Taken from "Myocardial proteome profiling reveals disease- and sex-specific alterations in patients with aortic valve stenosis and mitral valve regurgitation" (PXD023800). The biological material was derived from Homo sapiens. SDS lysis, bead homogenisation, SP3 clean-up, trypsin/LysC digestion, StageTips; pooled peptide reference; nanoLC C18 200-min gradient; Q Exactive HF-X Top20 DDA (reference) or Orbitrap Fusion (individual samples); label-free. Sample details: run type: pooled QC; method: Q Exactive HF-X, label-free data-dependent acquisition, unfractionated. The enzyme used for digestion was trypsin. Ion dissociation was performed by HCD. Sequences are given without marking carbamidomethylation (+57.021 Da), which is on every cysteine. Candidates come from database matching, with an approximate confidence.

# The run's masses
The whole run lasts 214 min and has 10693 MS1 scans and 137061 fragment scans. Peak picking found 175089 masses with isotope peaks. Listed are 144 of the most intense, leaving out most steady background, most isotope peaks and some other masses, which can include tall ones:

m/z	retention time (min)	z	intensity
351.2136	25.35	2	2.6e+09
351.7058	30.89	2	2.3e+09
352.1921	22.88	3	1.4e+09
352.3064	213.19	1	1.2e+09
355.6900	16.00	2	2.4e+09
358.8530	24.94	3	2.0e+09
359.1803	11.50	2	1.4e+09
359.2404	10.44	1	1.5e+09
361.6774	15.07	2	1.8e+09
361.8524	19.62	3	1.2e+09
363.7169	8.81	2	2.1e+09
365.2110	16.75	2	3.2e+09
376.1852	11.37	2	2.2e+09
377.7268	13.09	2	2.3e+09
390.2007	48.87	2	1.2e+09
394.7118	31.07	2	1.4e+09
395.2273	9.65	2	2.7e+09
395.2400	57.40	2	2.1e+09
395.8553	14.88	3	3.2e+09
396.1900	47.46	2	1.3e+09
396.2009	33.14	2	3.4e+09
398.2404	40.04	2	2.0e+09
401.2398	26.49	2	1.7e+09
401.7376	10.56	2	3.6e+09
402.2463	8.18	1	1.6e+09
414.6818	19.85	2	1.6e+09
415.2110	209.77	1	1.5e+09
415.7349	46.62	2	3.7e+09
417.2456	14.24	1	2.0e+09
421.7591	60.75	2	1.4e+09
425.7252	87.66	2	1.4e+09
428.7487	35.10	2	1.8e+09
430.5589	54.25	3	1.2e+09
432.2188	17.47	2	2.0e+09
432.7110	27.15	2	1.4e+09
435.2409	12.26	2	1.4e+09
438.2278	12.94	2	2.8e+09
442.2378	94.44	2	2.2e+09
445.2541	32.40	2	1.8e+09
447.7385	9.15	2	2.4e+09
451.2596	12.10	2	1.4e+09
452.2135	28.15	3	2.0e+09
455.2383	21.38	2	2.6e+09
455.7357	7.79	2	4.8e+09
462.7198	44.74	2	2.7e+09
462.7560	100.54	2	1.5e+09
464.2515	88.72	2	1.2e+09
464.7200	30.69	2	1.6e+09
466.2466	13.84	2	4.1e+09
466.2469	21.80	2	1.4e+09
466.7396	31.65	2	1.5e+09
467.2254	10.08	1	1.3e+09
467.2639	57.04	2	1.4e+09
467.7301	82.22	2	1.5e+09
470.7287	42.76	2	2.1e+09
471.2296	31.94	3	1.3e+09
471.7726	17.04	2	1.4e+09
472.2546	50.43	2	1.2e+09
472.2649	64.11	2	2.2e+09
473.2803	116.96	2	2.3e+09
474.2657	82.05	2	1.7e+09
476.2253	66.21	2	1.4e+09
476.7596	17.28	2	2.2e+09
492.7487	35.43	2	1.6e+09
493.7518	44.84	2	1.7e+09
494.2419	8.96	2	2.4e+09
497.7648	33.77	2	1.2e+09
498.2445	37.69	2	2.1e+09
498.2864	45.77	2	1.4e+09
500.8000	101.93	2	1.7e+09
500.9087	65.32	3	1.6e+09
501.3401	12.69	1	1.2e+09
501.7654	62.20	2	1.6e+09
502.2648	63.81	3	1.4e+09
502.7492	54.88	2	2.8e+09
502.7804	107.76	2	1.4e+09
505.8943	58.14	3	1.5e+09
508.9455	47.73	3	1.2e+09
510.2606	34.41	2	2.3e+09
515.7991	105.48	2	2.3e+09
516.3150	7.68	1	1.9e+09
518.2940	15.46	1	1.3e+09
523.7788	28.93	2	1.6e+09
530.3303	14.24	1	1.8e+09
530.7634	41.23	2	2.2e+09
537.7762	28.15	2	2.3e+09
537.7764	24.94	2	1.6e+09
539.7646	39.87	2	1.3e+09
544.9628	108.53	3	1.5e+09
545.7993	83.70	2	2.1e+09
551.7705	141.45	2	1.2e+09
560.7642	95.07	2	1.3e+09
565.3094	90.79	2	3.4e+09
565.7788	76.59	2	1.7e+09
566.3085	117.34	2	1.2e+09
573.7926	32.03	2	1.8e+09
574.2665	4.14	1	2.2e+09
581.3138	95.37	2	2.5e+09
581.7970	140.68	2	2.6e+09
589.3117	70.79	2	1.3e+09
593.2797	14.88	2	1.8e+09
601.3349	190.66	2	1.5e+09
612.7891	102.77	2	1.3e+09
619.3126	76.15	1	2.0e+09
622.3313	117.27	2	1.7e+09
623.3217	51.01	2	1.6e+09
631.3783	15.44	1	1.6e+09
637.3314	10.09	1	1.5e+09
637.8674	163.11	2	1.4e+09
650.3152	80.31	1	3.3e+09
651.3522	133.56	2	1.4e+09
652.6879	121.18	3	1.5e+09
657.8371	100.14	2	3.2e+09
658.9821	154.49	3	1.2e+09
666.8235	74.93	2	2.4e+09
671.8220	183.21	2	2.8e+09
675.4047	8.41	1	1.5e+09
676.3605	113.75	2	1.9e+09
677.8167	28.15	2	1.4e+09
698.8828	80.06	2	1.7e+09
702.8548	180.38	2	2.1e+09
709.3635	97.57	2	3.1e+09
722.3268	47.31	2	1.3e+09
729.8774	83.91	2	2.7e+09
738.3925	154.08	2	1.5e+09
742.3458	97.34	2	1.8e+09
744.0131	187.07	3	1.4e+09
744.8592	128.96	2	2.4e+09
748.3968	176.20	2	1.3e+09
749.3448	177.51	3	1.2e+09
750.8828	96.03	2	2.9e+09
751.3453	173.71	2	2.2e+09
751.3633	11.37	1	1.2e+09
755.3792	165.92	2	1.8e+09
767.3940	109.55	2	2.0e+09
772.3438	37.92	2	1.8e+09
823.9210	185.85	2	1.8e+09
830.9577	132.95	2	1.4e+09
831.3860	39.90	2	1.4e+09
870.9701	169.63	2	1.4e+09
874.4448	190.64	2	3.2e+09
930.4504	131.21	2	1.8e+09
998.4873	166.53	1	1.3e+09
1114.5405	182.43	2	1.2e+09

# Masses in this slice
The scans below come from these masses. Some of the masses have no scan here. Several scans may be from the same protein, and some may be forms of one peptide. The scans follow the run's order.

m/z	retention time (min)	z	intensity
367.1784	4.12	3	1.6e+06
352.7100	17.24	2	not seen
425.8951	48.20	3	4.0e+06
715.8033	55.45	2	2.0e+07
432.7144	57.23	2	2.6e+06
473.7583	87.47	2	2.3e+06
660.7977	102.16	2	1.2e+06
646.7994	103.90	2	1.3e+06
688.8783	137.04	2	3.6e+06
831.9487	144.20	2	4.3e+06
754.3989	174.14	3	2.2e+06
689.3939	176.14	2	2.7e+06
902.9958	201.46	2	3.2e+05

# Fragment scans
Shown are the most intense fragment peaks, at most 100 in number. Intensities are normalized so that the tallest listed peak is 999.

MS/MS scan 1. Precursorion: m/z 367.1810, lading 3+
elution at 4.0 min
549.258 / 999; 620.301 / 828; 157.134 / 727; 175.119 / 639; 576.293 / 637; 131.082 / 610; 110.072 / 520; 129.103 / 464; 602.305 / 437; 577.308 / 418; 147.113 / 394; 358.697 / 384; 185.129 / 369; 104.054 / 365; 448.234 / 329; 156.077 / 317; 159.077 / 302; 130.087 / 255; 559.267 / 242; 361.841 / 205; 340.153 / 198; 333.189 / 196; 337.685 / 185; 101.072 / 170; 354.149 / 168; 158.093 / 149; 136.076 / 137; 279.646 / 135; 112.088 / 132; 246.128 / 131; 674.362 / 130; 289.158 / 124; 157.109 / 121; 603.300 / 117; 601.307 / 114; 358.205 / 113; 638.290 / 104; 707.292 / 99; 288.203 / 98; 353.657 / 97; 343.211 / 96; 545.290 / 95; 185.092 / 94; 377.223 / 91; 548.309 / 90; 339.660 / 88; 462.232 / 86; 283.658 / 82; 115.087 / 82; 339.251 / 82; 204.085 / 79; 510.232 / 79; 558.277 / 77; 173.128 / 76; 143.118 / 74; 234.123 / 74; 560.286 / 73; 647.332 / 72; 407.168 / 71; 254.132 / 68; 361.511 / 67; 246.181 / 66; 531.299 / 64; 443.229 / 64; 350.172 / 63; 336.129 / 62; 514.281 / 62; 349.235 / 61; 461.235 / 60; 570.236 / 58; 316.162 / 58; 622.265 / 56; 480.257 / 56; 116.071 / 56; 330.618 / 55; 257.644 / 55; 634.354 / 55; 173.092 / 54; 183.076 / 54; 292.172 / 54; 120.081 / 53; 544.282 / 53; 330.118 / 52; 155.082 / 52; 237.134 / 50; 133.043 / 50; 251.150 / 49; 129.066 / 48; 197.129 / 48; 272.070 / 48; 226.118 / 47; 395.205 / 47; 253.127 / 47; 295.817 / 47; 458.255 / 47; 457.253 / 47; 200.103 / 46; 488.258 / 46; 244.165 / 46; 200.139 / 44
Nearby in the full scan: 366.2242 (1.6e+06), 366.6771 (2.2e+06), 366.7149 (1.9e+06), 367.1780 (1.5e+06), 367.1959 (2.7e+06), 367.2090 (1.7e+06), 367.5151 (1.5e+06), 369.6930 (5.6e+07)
First choice: unassigned

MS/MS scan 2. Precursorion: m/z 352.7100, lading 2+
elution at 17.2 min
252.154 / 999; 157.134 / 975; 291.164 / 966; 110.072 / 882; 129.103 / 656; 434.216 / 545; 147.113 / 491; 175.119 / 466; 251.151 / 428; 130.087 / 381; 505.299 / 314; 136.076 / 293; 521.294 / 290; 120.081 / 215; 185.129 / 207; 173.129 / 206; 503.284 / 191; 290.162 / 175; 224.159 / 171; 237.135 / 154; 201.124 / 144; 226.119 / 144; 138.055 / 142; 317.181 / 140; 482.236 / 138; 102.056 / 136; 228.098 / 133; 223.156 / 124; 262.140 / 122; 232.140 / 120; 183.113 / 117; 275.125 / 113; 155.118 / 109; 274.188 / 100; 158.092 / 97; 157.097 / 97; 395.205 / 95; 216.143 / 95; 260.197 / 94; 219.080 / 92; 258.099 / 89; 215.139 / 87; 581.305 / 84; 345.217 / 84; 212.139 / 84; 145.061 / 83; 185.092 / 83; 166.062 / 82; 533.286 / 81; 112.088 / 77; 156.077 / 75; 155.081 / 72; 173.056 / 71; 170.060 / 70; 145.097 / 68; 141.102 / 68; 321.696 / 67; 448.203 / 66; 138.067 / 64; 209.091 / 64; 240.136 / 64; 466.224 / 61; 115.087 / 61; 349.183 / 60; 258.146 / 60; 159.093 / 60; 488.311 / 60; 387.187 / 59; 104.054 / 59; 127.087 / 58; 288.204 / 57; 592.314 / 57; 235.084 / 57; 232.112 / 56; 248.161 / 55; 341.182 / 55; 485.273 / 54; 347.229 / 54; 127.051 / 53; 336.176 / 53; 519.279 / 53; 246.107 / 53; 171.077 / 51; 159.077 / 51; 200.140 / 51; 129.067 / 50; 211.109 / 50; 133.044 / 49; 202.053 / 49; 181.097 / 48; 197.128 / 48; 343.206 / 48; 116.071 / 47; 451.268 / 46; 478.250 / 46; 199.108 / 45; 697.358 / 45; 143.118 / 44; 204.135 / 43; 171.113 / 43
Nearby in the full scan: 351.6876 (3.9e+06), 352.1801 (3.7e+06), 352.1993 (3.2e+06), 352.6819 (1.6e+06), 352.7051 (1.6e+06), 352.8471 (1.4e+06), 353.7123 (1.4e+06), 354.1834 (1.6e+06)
First choice: no reliable match

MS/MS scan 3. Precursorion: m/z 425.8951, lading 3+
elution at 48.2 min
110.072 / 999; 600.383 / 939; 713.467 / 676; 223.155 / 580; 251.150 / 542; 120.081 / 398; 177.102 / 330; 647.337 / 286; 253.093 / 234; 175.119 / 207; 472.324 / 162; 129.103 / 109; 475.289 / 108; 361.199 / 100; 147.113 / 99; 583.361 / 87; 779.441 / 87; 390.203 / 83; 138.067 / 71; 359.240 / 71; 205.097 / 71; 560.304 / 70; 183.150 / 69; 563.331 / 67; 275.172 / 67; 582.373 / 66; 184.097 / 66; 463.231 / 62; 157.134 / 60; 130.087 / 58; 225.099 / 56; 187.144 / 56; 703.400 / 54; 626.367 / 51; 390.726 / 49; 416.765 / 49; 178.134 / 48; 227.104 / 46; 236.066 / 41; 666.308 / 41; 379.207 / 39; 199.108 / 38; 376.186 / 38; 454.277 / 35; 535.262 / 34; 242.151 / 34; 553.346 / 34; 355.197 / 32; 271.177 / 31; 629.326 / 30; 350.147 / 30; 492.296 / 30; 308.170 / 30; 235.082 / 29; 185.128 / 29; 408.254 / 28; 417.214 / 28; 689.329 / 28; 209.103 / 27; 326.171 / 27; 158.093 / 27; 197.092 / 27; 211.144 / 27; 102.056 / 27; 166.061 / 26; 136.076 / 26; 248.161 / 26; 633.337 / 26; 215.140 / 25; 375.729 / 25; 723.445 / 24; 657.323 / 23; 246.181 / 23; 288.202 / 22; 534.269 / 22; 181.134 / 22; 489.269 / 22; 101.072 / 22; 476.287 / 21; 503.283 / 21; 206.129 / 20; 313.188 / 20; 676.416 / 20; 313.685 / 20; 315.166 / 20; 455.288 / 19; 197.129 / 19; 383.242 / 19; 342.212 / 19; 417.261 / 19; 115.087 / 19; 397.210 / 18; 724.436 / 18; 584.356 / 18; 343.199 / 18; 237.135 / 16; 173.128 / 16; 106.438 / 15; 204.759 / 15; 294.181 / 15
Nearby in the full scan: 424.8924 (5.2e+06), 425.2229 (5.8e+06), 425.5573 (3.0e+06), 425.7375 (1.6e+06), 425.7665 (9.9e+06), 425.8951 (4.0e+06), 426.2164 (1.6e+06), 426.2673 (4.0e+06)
First choice: unidentified

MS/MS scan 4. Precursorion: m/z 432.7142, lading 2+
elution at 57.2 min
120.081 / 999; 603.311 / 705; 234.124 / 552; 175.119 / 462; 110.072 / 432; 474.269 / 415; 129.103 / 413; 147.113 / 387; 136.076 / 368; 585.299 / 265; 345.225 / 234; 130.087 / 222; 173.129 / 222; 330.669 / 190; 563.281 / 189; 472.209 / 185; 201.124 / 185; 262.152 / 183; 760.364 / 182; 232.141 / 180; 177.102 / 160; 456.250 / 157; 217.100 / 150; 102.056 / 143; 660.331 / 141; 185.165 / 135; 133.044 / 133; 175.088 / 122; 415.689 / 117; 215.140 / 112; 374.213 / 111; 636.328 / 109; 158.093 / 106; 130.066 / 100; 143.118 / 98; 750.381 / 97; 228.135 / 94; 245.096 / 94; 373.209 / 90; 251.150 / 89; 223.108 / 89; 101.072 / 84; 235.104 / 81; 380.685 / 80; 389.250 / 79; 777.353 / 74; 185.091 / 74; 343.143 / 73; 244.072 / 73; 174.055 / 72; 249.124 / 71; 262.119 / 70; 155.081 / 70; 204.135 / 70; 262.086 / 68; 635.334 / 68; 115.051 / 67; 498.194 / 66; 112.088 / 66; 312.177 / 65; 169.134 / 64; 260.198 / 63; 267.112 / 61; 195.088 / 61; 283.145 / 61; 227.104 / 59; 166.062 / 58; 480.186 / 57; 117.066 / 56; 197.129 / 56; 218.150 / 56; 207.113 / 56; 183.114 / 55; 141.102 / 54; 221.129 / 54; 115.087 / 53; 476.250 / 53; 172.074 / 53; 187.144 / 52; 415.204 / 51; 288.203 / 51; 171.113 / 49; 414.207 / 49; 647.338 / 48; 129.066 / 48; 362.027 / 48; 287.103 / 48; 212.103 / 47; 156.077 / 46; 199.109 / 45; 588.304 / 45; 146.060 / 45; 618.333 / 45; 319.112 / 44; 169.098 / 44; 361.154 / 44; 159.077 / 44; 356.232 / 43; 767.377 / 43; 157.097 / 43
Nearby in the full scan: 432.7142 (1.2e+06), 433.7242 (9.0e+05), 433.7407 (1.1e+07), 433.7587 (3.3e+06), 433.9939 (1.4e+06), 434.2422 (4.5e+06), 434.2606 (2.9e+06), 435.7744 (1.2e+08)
First choice: NFEELGR (confident, 99%)
Protein: Carotenoid-cleaving dioxygenase, mitochondrial (BCO2, Q9BYV7)
Annotation: {"y1": 175.12, "y2": 232.14, "y3": 345.23, "y4": 474.27, "y5": 603.31, "y6": 750.38, "b2": 262.12, "y1-NH3": 158.09, "y5-H2O": 585.30, "b2-NH3": 245.10, "a2": 234.12, "Imm-E": 102.06, "Imm-R-NH3": 112.09, "Imm-F": 120.08}

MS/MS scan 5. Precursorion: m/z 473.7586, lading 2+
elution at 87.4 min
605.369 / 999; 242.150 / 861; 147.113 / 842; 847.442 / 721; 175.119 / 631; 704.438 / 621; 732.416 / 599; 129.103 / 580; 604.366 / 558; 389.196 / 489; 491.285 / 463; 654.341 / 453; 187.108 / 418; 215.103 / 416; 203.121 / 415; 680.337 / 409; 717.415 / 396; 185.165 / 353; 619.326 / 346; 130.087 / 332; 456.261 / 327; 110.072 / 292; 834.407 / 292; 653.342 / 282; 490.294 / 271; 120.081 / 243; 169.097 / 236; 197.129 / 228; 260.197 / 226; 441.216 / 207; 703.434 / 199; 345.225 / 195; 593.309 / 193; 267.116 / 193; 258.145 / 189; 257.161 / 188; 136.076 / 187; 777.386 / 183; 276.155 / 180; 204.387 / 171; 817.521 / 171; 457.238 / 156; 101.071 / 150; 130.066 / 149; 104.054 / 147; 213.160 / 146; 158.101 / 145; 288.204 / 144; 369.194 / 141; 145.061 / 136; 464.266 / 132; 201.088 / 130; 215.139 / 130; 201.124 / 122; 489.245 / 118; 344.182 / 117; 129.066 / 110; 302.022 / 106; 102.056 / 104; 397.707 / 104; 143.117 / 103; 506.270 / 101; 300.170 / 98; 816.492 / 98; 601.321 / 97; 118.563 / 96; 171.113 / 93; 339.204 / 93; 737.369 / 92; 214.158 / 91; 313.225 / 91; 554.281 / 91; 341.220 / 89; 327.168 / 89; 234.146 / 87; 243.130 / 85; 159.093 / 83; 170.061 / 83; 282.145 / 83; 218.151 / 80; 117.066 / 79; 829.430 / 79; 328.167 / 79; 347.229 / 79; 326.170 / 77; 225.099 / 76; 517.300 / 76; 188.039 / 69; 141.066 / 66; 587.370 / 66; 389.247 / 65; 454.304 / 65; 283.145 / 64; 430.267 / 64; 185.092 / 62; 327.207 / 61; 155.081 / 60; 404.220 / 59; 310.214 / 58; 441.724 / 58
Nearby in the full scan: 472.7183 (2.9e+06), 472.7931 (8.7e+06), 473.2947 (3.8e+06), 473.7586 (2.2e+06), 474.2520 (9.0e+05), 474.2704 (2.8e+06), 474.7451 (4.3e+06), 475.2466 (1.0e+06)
First choice: VDIETLEK (confident, 99%)
Protein: Carotenoid-cleaving dioxygenase, mitochondrial (BCO2, Q9BYV7)
Annotation: {"y1": 147.11, "y2": 276.16, "y3": 389.25, "y4": 490.29, "y5": 619.33, "y6": 732.42, "y7": 847.44, "b2": 215.10, "b4": 457.24, "y1-H2O": 129.10, "y1-NH3": 130.09, "y2-H2O": 258.15, "y5-H2O": 601.32, "y7-H2O": 829.43, "b6-H2O": 653.34, "a2": 187.11, "int(IET-H2O)": 326.17, "int(IET)": 344.18, "Imm-E": 102.06}
Likely co-fragmented peptide: GALVLGSSLK (2+), giving b2 129.07, b3 242.15, y2 260.20, b4 341.22, y3 347.23, b5 454.30, y5 491.29, y6 604.37, y7 703.43

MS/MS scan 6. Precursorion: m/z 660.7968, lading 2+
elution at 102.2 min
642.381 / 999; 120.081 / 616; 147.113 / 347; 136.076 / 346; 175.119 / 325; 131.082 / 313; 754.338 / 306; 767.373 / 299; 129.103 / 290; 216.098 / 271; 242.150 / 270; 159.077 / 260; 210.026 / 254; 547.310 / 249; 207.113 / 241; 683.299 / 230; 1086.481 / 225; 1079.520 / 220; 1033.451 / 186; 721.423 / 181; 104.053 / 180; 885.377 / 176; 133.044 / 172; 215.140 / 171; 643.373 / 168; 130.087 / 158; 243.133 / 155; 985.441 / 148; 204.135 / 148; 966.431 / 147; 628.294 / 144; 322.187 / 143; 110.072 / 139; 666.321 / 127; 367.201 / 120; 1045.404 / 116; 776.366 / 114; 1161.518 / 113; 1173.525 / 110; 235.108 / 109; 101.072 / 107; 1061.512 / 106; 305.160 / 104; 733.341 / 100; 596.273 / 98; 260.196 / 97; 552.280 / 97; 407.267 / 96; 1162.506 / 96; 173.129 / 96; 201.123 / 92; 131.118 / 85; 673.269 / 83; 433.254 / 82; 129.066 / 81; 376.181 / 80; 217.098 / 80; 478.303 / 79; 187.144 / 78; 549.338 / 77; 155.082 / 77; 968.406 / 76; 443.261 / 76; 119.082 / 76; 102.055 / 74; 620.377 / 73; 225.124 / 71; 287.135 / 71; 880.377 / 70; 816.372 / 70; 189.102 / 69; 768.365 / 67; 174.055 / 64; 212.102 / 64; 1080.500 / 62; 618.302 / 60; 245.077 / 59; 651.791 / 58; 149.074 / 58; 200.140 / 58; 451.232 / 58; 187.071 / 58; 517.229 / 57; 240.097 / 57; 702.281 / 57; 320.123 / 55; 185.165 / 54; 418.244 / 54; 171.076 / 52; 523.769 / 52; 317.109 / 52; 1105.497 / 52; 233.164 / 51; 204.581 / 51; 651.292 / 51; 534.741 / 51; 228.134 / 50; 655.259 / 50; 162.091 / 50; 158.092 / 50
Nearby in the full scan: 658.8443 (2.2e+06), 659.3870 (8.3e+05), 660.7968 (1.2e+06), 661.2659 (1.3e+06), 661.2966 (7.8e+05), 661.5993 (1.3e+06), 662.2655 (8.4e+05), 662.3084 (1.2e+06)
First choice: FSTW[Dioxidation]TNTEFR (probable, 90%)
Protein: Epoxide hydrolase 1 (EPHX1, P07099)
Annotation: {"y1": 175.12, "y2": 322.19, "y3": 451.23, "y4": 552.28, "y5": 666.32, "y6": 767.37, "y7": 985.44, "y8": 1086.48, "y9": 1173.53, "b2": 235.11, "y1-NH3": 158.09, "y2-NH3": 305.16, "y7-NH3": 968.41, "y8-H2O 2+": 534.74, "b2-H2O": 217.10, "a2": 207.11, "parent-H2O 2+": 651.79, "Imm-E": 102.06, "Imm-F": 120.08}

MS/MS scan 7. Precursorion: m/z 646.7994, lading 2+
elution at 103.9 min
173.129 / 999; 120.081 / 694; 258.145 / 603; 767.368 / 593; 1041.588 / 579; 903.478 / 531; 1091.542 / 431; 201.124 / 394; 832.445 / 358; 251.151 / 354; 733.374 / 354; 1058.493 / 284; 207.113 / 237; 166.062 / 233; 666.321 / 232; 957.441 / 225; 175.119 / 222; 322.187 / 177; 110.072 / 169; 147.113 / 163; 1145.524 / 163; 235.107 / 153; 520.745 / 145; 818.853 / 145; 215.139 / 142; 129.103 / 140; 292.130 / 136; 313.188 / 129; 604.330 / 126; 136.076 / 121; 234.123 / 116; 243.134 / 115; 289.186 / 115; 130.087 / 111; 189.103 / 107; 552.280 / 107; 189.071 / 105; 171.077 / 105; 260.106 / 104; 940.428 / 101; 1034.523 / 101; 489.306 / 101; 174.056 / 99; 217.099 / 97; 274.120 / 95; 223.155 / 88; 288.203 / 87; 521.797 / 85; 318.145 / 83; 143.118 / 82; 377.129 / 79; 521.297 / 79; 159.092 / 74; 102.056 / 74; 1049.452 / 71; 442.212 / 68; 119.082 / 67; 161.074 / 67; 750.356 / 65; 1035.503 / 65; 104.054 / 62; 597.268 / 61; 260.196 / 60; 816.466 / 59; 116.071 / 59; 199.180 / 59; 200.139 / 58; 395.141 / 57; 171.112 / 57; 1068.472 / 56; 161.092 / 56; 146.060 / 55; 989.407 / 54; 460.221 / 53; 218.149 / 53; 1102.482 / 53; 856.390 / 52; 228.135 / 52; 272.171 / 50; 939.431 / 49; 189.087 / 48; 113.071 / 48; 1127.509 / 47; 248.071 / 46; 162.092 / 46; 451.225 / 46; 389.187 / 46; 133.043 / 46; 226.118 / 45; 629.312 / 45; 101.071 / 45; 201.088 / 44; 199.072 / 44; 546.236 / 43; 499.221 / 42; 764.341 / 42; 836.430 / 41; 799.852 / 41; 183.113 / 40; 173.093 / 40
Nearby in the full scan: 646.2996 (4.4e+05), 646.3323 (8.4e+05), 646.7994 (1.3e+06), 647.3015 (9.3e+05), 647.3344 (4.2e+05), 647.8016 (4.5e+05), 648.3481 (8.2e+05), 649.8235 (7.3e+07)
Compared with scan 6, the neutral mass is about 27.99 Da lighter. The peaks in common include scan 6's b2, y1, y2, y3, y4, y5 and y6. Shifted by that mass: that scan's y7 to 957.44, y8 to 1058.49, y9 to 1145.52.
First choice: FSTW[Trp->Kynurenin]TNTEFR (probable, 90%)
Protein: Epoxide hydrolase 1 (EPHX1, P07099)
Annotation: {"y1": 175.12, "y2": 322.19, "y3": 451.23, "y4": 552.28, "y5": 666.32, "y6": 767.37, "y7": 957.44, "y8": 1058.49, "y9": 1145.52, "b2": 235.11, "y7-H2O": 939.43, "y7-NH3": 940.43, "y8-H2O 2+": 520.75, "y9-H2O": 1127.51, "b2-H2O": 217.10, "b3-H2O": 318.15, "a2": 207.11, "Imm-E": 102.06, "Imm-F": 120.08, "Imm-W": 159.09}

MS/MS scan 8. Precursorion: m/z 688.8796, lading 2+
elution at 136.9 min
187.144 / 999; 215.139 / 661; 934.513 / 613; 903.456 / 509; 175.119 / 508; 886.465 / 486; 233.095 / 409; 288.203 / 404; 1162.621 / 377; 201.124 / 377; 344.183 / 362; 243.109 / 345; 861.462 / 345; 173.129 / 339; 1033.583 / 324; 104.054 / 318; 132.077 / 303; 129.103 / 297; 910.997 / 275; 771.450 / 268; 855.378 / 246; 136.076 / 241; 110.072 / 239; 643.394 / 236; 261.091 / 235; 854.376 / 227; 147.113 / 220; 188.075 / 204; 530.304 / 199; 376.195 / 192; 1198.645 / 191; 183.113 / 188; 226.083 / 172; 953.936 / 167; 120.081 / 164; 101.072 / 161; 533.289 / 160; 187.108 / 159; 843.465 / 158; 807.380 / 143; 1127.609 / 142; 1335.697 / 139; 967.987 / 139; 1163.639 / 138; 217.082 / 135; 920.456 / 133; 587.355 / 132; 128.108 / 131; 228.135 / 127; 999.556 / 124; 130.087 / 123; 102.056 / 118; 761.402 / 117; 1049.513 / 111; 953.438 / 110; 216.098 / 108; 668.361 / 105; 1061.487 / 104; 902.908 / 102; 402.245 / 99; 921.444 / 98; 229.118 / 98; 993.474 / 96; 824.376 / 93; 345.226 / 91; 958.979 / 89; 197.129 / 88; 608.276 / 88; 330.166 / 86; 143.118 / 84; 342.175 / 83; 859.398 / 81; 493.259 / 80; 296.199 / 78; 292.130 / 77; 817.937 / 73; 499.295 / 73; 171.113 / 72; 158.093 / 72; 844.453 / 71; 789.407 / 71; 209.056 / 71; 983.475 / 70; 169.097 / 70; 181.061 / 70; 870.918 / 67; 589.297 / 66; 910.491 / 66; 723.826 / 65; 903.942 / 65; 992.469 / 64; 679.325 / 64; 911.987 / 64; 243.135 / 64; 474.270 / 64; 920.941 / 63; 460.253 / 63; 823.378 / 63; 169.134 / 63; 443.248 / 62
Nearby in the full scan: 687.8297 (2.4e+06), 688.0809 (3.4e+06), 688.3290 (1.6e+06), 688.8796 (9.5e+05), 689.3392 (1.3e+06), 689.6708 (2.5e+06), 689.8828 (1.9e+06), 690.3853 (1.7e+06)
First choice: TLEVYQLQNLR (confident, 99%)
Protein: Carotenoid-cleaving dioxygenase, mitochondrial (BCO2, Q9BYV7)
Annotation: {"y1": 175.12, "y2": 288.20, "y3": 402.25, "y4": 530.30, "y5": 643.39, "y6": 771.45, "y7": 934.51, "y8": 1033.58, "y9": 1162.62, "b2": 215.14, "b3": 344.18, "b4": 443.25, "y1-NH3": 158.09, "b2-H2O": 197.13, "a2": 187.14, "Imm-Q": 101.07, "Imm-E": 102.06, "Imm-Y": 136.08}
Likely co-fragmented peptide: MEGGGAEVHAQLPSLEGDLR (3+), giving b2 261.09, y4 460.25, y5 589.30, y7 789.41, y8 886.47, y10 1127.61, y11 1198.65, y12 1335.70

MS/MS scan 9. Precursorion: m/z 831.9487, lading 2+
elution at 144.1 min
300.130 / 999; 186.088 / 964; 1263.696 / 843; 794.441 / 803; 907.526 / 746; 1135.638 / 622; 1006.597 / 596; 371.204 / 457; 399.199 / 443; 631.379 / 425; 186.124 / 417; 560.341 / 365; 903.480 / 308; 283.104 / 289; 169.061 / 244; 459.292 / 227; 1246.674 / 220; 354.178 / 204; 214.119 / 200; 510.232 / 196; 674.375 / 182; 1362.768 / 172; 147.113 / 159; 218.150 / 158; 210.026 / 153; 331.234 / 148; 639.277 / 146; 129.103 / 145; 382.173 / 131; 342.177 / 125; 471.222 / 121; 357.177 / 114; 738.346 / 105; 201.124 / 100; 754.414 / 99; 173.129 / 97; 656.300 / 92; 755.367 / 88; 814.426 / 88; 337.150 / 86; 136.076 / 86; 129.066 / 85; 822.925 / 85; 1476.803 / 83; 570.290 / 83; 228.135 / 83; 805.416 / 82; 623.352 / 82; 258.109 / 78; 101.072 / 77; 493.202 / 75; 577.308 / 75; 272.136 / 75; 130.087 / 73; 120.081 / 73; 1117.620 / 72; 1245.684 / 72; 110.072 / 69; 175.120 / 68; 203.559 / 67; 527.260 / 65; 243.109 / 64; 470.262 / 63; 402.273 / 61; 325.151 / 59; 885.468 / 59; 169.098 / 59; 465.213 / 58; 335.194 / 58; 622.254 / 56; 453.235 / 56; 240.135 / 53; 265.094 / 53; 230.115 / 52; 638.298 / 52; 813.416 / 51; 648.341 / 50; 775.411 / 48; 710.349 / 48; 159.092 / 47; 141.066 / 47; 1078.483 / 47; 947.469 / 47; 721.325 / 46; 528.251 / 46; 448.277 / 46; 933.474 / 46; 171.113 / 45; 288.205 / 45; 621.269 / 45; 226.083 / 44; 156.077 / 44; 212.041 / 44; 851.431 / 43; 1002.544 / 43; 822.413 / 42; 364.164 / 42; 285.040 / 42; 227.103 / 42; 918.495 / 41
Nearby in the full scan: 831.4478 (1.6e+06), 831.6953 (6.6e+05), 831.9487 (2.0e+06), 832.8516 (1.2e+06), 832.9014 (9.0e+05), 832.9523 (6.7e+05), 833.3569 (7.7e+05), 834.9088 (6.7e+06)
First choice: no confident match

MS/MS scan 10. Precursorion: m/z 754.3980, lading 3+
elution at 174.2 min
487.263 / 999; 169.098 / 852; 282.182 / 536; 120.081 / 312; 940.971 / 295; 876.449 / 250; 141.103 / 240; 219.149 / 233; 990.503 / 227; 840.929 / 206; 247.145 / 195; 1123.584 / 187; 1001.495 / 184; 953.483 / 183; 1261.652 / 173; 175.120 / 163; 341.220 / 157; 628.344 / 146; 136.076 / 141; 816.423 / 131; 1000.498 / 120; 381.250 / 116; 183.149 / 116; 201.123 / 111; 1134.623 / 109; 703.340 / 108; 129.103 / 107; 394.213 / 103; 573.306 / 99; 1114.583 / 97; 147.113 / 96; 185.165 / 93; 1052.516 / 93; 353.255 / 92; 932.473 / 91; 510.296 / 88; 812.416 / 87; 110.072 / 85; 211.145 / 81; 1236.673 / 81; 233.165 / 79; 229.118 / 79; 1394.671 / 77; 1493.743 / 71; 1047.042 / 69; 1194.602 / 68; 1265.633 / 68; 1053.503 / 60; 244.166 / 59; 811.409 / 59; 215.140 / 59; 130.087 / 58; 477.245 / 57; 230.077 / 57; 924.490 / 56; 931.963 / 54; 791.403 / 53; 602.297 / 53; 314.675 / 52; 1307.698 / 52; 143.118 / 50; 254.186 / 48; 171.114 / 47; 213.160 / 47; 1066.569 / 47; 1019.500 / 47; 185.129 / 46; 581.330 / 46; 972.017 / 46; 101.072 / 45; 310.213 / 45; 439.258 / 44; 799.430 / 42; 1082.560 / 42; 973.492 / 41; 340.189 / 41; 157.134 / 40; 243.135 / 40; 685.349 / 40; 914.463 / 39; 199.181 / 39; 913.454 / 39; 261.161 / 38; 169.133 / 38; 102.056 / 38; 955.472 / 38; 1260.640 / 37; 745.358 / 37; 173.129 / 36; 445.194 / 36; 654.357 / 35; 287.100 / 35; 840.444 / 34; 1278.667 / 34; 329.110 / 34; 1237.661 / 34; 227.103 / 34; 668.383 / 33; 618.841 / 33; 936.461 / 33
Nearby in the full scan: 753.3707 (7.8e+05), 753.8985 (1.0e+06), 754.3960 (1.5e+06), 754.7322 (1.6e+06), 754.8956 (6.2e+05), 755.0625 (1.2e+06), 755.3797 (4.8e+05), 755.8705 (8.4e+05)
First choice: PAIVEAGGMQALGLHLTDPSQR (confident, 99%)
Protein: Catenin beta-1 (CTNNB1, P35222)
Annotation: {"y1": 175.12, "y4": 487.26, "y5": 602.30, "y6": 703.34, "y7": 816.42, "y8": 953.48, "y8 2+": 477.25, "y9": 1066.57, "y10": 1123.58, "y11": 1236.67, "y11 2+": 618.84, "y12": 1307.70, "y12 2+": 654.36, "y15 2+": 812.42, "y16 2+": 840.93, "y17 2+": 876.45, "y18 2+": 940.97, "y19 2+": 990.50, "y20 2+": 1047.04, "y21 2+": 1082.56, "b2": 169.10, "b3": 282.18, "b4": 381.25, "b5": 510.30, "b6": 581.33, "y18-H2O 2+": 931.96, "b10-H2O": 936.46, "a2": 141.10, "a3": 254.19, "a4": 353.26, "int(LG-CO)": 143.12, "int(AI-CO)": 157.13, "int(LG)": 171.11, "int(AI)": 185.13, "int(IV-CO)": 185.17, "int(VE-CO)": 201.12, "int(IV)": 213.16, "int(LT)": 215.14, "int(VE)": 229.12, "Imm-Q": 101.07, "Imm-E": 102.06, "Imm-H": 110.07, "y18-H2O 2+ isotope": 932.47}

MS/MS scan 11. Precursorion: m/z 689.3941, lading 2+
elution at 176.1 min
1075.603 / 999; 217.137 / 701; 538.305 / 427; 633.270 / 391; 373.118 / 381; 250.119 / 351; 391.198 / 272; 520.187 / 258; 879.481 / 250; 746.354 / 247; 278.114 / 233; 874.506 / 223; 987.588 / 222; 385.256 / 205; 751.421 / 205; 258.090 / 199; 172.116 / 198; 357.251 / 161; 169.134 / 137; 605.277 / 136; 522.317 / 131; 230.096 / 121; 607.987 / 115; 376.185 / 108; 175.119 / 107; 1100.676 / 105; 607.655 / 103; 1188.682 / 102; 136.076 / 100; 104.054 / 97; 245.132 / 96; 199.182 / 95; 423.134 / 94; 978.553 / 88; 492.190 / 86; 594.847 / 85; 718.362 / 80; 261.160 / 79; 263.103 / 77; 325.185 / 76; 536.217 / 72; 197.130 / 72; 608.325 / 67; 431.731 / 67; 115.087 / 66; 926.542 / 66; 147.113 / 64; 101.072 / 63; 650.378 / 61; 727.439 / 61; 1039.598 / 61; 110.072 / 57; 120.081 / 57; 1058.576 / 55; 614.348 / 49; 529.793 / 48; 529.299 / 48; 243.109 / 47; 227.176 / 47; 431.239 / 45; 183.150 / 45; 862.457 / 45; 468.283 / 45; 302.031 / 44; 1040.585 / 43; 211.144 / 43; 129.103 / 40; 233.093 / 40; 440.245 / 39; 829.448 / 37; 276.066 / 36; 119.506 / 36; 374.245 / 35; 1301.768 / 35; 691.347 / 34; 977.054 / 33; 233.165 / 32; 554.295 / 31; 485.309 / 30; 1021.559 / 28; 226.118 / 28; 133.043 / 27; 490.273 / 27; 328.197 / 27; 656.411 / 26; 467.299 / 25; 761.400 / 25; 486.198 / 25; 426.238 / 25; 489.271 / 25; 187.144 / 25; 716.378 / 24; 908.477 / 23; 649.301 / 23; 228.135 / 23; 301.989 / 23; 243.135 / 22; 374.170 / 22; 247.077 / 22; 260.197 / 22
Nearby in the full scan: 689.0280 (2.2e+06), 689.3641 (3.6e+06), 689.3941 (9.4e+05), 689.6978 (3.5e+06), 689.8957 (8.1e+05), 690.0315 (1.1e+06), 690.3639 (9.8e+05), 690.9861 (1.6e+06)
First choice: NYIIFIEQPLK (confident, 99%)
Protein: Carotenoid-cleaving dioxygenase, mitochondrial (BCO2, Q9BYV7)
Annotation: {"y1": 147.11, "y2": 260.20, "y3": 357.25, "y4": 485.31, "y5": 614.35, "y6": 727.44, "y7": 874.51, "y8": 987.59, "y9": 1100.68, "b2": 278.11, "b3": 391.20, "y1-H2O": 129.10, "y4-H2O": 467.30, "y4-NH3": 468.28, "b3-NH3": 374.17, "a2": 250.12, "Imm-Q": 101.07, "Imm-F": 120.08, "Imm-Y": 136.08}

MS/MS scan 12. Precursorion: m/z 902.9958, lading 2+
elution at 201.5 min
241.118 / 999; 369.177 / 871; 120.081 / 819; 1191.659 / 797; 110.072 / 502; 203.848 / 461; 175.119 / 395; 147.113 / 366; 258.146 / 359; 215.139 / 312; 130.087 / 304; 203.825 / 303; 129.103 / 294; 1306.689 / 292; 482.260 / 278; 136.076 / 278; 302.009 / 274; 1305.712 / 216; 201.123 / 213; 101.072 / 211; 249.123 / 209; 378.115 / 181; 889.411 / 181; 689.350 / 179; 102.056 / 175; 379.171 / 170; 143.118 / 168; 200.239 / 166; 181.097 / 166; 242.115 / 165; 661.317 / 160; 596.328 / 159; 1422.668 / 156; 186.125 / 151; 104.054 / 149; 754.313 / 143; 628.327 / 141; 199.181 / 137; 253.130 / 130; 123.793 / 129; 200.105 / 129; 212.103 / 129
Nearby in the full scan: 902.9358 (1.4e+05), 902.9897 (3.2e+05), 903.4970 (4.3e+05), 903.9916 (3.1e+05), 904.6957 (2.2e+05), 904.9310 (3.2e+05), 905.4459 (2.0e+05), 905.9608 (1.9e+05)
First choice: no reliable match

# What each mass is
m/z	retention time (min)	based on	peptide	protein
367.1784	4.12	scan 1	unknown	-
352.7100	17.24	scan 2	unknown	-
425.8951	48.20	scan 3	unknown	-
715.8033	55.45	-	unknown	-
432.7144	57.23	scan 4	NFEELGR	BCO2
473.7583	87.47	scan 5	VDIETLEK	BCO2
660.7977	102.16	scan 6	FSTW[Dioxidation]TNTEFR	EPHX1
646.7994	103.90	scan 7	FSTW[Trp->Kynurenin]TNTEFR	EPHX1
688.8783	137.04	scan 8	TLEVYQLQNLR	BCO2
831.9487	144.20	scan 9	unknown	-
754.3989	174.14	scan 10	PAIVEAGGMQALGLHLTDPSQR	CTNNB1
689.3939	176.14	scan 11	NYIIFIEQPLK	BCO2
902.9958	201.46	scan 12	unknown	-

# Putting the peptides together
- Scans 4, 5, 8 and 11: 4 peptides of Carotenoid-cleaving dioxygenase, mitochondrial (BCO2, Q9BYV7). These scans cover residues 201-208, 293-303, 380-390 and 555-561 of its 579 residues.